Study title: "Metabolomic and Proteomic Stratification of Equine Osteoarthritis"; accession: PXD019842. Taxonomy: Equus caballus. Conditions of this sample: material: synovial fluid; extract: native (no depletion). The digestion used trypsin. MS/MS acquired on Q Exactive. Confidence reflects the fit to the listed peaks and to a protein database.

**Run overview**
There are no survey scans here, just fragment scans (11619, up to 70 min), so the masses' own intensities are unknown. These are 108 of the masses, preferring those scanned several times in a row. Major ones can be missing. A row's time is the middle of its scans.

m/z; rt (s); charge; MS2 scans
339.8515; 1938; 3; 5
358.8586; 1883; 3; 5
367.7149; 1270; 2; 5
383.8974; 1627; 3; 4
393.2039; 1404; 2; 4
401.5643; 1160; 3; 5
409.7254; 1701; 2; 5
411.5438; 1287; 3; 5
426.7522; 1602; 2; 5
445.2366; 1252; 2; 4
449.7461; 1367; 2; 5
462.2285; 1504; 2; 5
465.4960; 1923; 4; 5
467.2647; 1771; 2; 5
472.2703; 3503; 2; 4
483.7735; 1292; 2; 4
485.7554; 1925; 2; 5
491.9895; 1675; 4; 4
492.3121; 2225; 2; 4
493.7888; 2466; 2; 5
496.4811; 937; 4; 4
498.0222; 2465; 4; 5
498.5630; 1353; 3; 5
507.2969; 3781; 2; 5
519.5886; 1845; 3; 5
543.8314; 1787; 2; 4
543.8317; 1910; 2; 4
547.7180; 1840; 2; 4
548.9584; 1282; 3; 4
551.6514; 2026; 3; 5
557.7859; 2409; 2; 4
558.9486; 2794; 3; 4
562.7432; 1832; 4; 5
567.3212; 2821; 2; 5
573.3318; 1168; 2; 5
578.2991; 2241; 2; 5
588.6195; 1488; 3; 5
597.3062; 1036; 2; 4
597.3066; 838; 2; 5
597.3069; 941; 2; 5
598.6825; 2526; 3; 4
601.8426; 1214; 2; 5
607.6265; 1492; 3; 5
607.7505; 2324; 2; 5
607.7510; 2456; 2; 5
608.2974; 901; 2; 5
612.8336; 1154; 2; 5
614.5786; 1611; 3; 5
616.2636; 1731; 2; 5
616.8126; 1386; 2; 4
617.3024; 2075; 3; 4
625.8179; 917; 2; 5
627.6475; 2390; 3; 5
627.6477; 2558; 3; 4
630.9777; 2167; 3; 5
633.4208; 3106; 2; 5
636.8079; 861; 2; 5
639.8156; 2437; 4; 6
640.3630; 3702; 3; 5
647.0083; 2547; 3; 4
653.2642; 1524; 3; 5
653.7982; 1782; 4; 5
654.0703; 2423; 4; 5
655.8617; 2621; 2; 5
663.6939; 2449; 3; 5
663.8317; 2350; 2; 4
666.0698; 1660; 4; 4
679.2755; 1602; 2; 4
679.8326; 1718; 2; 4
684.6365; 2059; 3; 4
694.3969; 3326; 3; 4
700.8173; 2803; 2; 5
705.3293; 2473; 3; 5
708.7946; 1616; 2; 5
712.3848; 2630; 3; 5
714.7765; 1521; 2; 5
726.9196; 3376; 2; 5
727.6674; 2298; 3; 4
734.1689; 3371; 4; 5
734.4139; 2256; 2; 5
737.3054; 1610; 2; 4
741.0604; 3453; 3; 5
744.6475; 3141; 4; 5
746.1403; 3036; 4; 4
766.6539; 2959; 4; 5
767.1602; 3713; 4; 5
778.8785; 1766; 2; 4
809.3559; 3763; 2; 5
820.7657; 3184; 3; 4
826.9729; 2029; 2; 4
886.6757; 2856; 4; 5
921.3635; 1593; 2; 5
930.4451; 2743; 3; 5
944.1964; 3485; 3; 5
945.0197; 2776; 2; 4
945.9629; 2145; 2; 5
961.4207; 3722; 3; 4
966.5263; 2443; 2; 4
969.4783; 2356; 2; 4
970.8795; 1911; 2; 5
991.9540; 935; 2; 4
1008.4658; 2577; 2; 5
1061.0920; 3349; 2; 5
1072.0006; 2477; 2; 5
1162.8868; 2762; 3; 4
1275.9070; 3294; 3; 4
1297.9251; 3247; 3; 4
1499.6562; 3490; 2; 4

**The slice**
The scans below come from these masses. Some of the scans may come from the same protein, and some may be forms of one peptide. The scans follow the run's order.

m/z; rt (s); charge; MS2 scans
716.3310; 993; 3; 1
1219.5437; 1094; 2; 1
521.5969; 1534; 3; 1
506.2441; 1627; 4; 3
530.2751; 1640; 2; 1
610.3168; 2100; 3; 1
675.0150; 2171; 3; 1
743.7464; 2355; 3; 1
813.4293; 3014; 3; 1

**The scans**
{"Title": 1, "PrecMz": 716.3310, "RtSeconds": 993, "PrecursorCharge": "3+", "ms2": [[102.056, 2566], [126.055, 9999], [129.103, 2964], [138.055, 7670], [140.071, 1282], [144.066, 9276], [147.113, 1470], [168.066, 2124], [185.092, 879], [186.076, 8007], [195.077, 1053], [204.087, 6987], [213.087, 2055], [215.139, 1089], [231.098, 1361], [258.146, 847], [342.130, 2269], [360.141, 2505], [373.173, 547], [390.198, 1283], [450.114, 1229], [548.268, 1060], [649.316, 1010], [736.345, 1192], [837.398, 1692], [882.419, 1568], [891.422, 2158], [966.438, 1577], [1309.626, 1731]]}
Matches:
1) ETEITNKETSTSANEK with O-linked sugar of composition HexNAc1Hex1 (+365.132 Da) (unlocalised) - fairly high
Fragment assignments: 144.066 oxonium HexNAc fragment; 186.076 oxonium HexNAc-H2O; 138.055 oxonium HexNAc fragment; 204.087 oxonium HexNAc; 129.103 y1-H2O; 102.056 a1; 360.141 b3; 342.130 b3-H2O; 891.422 Y0++; 168.066 oxonium HexNAc-2H2O; 213.087 b2-H2O; 1309.626 y12; 837.398 y8; 966.438 y9; 147.113 y1; 231.098 b2; 390.198 y3; 736.345 y7; 215.139 int(IT); 548.268 y5; 649.316 y6; 258.146 y2-H2O; 373.173 y3-NH3

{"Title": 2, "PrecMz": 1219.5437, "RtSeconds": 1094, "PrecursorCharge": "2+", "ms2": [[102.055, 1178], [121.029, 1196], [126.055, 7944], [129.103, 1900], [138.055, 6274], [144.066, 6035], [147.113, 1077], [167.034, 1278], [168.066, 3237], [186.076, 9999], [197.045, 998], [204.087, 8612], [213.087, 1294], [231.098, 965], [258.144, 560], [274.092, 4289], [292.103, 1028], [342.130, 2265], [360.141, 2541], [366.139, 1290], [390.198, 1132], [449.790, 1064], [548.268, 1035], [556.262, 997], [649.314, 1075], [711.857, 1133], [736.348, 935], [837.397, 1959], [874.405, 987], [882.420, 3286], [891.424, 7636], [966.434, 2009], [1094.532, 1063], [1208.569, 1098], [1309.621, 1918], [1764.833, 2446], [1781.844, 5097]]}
Matches:
1) ETEITNKETSTSANEK and O-linked sugar of composition HexNAc1Hex1NeuAc1 (+656.228 Da), position not fixed by the fragments - fairly high
Fragment assignments: 186.076 oxonium HexNAc-H2O; 204.087 oxonium HexNAc; 891.424 Y0++; 138.055 oxonium HexNAc fragment; 144.066 oxonium HexNAc fragment; 1781.844 Y0; 274.092 oxonium NeuAc-H2O; 168.066 oxonium HexNAc-2H2O; 360.141 b3; 342.130 b3-H2O; 966.434 y9; 837.397 y8; 1309.621 y12; 129.103 y1-H2O; 213.087 b2-H2O; 366.139 oxonium HexHexNAc; 102.055 a1; 711.857 y13++; 390.198 y3; 1208.569 y11; 147.113 y1; 649.314 y6; 1094.532 y10; 548.268 y5; 292.103 oxonium NeuAc; 556.262 b5-H2O; 231.098 b2; 736.348 y7; 258.144 y2-H2O

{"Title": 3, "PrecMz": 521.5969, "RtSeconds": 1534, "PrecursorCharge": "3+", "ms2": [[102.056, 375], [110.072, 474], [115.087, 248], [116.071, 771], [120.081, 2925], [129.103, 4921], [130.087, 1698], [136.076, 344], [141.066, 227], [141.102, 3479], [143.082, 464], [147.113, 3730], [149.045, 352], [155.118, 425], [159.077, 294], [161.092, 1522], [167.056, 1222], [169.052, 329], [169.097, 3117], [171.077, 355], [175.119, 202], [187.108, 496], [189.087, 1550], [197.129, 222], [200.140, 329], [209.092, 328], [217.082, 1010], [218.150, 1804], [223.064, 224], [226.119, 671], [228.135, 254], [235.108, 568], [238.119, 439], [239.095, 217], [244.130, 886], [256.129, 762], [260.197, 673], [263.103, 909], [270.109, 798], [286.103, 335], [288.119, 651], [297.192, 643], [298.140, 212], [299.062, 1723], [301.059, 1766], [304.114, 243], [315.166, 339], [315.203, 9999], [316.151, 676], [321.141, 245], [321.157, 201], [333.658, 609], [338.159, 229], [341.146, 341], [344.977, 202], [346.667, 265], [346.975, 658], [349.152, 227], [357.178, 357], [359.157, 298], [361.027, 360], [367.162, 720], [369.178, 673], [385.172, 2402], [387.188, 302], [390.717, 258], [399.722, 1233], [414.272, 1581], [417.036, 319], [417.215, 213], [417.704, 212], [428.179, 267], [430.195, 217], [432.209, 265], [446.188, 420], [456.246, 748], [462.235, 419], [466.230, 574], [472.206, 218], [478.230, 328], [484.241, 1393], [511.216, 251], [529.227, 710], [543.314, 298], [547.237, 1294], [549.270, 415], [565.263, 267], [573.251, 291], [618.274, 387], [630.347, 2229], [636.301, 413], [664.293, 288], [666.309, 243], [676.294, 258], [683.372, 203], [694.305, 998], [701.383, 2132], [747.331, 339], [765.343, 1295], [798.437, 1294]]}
Matches:
1) TSDKDFAPASEVPAK - high
Fragment assignments: 315.203 y3; 129.103 y1-H2O; 147.113 y1; 141.102 int(AP-CO); 169.097 int(AP); 120.081 imm. F; 385.172 int(PASE); 630.347 y6; 701.383 y7; 218.150 y2; 130.087 y1-NH3; 414.272 y4; 189.087 b2; 161.092 a2; 484.241 int(PASEV); 765.343 b7; 547.237 b5; 798.437 y8; 399.722 y8++; 217.082 int(SE); 694.305 b6; 263.103 int(DF); 244.130 int(DK); 270.109 int(ASE-H2O); 256.129 int(PAS); 529.227 b5-H2O; 316.151 int(SEV); 288.119 int(ASE); 297.192 y3-H2O; 235.108 int(DF-CO); 238.119 int(PAS-H2O); 446.188 int(SDKD); 462.235 int(KDFA); 102.056 imm. E; 171.077 b2-H2O; 747.331 b7-H2O; 286.103 b3-H2O; 200.140 y2-H2O; 387.188 int(ASEV); 543.314 y5; 359.157 int(DKD); 159.077 int(AS); 432.209 b4; 676.294 b6-H2O; 390.717 y8-H2O++; 304.114 b3; 666.309 a6; 141.066 int(AS-H2O); 197.129 int(VP); 298.140 int(SEV-H2O); 683.372 y7-H2O

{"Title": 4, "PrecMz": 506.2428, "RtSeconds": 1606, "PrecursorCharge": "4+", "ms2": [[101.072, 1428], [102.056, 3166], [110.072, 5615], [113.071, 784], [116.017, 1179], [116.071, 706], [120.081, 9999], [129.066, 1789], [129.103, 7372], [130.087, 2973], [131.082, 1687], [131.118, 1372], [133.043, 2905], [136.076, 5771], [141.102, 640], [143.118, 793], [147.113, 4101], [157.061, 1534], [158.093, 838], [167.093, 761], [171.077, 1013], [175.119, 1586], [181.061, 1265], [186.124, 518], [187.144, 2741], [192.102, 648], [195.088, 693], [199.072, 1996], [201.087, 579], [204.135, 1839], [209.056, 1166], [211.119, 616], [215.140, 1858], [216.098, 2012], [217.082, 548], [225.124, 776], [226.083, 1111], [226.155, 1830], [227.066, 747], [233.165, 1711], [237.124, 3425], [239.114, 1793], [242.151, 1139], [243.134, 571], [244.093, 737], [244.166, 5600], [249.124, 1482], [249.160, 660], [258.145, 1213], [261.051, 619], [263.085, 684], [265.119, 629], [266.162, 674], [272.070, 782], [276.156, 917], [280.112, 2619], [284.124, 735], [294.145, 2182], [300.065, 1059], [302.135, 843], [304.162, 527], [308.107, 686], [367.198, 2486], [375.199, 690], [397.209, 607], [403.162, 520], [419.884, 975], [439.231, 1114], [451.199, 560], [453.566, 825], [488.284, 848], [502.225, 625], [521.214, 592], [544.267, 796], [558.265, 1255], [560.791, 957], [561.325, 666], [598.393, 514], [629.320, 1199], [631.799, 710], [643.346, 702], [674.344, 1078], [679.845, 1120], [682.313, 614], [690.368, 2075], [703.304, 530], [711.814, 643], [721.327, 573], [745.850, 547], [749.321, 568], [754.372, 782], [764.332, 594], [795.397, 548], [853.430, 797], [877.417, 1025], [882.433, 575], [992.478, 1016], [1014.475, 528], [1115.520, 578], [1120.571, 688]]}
Matches: no peptide assigned

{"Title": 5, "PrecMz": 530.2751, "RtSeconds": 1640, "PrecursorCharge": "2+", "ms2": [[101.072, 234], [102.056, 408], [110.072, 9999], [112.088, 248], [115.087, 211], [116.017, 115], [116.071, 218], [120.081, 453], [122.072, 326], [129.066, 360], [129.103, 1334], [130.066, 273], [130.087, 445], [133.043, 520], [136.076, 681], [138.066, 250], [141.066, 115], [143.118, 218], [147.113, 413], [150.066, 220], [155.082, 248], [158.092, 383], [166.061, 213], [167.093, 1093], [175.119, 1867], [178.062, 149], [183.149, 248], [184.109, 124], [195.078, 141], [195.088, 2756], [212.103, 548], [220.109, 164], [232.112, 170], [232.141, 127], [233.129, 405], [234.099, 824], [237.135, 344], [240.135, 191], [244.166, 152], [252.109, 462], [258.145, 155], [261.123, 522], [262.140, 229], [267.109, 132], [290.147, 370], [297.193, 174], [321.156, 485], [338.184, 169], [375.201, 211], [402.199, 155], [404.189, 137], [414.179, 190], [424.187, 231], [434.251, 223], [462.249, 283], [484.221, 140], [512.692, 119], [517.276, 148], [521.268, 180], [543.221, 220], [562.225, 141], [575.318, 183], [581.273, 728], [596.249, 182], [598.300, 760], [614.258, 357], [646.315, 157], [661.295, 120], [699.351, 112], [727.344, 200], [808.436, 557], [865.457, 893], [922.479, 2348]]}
Matches:
1) HGGPLPYYR - high
Fragment assignments: 110.072 imm. H; 195.088 b2; 922.479 y8; 175.119 y1; 167.093 a2; 865.457 y7; 234.099 b3-H2O; 598.300 y4; 581.273 y4-NH3; 136.076 imm. Y; 808.436 y6; 212.103 int(GGP); 261.123 int(PY); 321.156 y2-NH3; 252.109 b3; 233.129 int(PY-CO); 158.092 y1-NH3; 462.249 b5; 112.088 imm. R-NH3; 155.082 int(GP); 424.187 int(PYY); 434.251 a5; 521.268 precursor-H2O++; 338.184 y2; 484.221 y3-NH3

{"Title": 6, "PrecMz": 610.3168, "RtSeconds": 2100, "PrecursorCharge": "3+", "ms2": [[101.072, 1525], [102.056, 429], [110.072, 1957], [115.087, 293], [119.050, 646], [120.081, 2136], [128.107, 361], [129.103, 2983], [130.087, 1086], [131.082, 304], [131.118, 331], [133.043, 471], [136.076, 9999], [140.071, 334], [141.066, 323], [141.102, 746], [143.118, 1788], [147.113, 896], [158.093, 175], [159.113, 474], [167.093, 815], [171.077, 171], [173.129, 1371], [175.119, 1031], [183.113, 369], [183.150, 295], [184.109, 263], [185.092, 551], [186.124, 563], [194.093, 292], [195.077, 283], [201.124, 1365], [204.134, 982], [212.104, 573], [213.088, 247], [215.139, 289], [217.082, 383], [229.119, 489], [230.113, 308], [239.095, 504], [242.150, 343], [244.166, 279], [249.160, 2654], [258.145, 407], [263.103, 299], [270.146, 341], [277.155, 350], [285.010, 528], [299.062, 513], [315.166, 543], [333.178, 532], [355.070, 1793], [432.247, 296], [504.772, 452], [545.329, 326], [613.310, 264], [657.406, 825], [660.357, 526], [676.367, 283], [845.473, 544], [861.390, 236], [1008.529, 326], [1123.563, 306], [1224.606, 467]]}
Matches:
1) YLQTVTDYGKDLVE(cam)K - medium
Fragment assignments: 136.076 imm. Y; 129.103 y1-H2O; 249.160 a2; 101.072 imm. Q; 130.087 y1-NH3; 147.113 y1; 167.093 y2++; 845.473 y7; 315.166 y2-H2O; 333.178 y2; 660.357 y5; 1224.606 y10; 504.772 y8++; 277.155 b2; 1008.529 y8; 545.329 y4; 1123.563 y9; 432.247 y3

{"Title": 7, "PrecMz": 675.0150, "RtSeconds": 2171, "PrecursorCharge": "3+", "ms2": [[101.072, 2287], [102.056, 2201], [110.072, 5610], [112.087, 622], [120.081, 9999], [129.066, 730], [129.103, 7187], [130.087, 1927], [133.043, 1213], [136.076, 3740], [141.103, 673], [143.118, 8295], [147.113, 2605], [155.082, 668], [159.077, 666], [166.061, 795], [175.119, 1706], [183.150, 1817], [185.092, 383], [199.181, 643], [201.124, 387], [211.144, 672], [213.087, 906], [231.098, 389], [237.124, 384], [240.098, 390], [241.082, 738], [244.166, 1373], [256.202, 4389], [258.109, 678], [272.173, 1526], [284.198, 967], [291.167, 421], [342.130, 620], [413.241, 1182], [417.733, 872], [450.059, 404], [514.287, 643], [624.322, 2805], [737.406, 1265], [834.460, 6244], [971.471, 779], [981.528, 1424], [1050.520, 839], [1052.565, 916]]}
Matches:
1) (cam)-LLETEEQAAFPLGGTHPR - medium
Fragment assignments: 120.081 imm. F; 143.118 a1; 834.460 y8; 110.072 imm. H; 256.202 a2; 624.322 y6; 101.072 imm. Q; 102.056 imm. E; 183.150 int(PL-CO); 175.119 y1; 272.173 y2; 981.528 y9; 737.406 y7; 413.241 b3; 284.198 b2; 1052.565 y10; 213.087 int(ET-H2O); 417.733 y8++; 971.471 b8; 258.109 int(EQ); 211.144 int(PL); 159.077 int(GT); 514.287 b4; 112.087 imm. R-NH3; 240.098 int(EQ-H2O); 231.098 int(ET)

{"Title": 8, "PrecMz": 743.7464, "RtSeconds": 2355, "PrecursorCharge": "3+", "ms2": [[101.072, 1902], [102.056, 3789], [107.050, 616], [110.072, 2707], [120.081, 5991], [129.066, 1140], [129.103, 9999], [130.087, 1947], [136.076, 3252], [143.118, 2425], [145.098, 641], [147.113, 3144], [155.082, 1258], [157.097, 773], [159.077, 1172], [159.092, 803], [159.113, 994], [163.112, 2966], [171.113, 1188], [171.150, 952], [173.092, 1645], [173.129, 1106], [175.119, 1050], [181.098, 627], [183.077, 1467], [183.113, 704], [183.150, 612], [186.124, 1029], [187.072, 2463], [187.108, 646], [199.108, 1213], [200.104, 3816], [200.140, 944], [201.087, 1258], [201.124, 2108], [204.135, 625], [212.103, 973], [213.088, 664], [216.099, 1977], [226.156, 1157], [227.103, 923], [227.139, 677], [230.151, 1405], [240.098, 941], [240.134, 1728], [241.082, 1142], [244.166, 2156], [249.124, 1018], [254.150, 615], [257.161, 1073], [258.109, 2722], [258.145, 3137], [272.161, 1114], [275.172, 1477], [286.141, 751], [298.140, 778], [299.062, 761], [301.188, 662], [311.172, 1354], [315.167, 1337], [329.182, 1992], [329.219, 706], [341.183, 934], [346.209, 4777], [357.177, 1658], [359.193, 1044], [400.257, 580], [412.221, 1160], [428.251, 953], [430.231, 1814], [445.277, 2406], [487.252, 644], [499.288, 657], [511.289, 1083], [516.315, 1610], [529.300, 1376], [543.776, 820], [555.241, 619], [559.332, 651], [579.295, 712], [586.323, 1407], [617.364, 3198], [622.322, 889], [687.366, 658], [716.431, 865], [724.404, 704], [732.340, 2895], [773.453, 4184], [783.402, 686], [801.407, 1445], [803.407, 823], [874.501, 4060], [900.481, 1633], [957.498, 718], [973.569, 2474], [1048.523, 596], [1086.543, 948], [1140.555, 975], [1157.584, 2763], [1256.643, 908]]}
Matches:
1) TKEQVTNVGEAVVTGVTAVAQK - high
Fragment assignments: 129.103 y1-H2O; 346.209 y3; 773.453 y8; 874.501 y9; 102.056 imm. E; 617.364 y6; 147.113 y1; 258.145 y2-NH3; 1157.584 b11; 258.109 int(GEA); 973.569 y10; 445.277 y4; 329.182 y3-NH3; 130.087 y1-NH3; 101.072 imm. Q; 357.177 int(EQV); 900.481 b8; 516.315 y5; 275.172 y2; 801.407 b7; 586.323 b5; 230.151 b2; 315.167 int(VTN); 272.161 int(VTA); 257.161 y2-H2O; 359.193 b3; 1140.555 b11-NH3; 428.251 y4-NH3; 1086.543 b10; 240.098 int(GEA-H2O); 341.183 b3-H2O; 1256.643 b12; 716.431 y7; 543.776 b10++; 286.141 int(VGE); 957.498 b9; 579.295 b11++; 783.402 b7-H2O; 687.366 b6; 499.288 y5-NH3; 487.252 b4; 254.150 int(VTA-H2O)

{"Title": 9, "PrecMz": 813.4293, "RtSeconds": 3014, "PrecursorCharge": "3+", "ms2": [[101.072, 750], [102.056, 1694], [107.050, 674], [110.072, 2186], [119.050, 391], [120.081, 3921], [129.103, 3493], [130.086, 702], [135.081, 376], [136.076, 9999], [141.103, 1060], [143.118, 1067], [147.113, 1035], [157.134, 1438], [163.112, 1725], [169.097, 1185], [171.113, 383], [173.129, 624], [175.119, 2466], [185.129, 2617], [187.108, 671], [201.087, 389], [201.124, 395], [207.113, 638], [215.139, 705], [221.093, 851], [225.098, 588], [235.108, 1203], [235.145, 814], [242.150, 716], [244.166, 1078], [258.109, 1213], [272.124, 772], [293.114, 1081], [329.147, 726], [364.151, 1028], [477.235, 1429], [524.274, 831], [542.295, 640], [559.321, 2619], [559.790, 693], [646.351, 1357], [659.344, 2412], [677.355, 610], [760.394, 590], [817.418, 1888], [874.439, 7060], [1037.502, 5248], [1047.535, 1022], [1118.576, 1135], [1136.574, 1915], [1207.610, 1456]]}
Matches:
1) IAYELSLQEALAVYGGNSPSSLR - high
Fragment assignments: 136.076 imm. Y; 874.439 y9; 1037.502 y10; 559.321 y5; 185.129 b2; 175.119 y1; 659.344 b6-H2O; 1136.574 y11; 817.418 y8; 102.056 imm. E; 1207.610 y12; 157.134 a2; 477.235 b4; 646.351 y6; 258.109 int(QE); 235.108 int(AY); 1118.576 b10; 293.114 int(YE); 143.118 int(AV-CO); 364.151 int(AYE); 1047.535 b9; 221.093 int(YG); 272.124 int(SPS); 101.072 imm. Q; 329.147 int(QEA); 242.150 int(LQ); 559.790 y11-H2O++; 542.295 y5-NH3; 207.113 int(AY-CO); 173.129 int(LS-CO); 677.355 b6; 760.394 y7; 201.124 int(LS); 201.087 int(EA); 171.113 int(AV)

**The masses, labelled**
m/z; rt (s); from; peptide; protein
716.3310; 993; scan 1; ETEITNKETSTSANEK with O-linked sugar of composition HexNAc1Hex1 (+365.132 Da); the site is not settled; Uncharacterized protein (A0A9L0SX36)
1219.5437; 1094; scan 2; ETEITNKETSTSANEK + O-linked sugar of composition HexNAc1Hex1NeuAc1 (+656.228 Da) (site open); Uncharacterized protein (A0A9L0SX36)
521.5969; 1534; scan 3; TSDKDFAPASEVPAK; Uncharacterized protein (A0A9L0SX36)
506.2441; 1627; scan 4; unknown; -
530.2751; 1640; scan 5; HGGPLPYYR; G6PC1
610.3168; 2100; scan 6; YLQTVTDYGKDLVE(cam)K (uncertain); APOA2, if the peptide is right
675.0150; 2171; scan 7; (cam)-LLETEEQAAFPLGGTHPR (uncertain); G6PC1, if the peptide is right
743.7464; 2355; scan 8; TKEQVTNVGEAVVTGVTAVAQK; SNCA
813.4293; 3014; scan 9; IAYELSLQEALAVYGGNSPSSLR; G6PC1

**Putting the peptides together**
- Scans 1, 2 and 3: 2 peptides of Uncharacterized protein (A0A9L0SX36). These scans cover residues 155-170 and 181-195 of its 813 residues.
- Scans 5 and 9: 2 peptides of Amine oxidase (G6PC1, F7DLT3). These scans cover residues 159-167 and 358-380 of its 791 residues. Scan 7 may belong here too.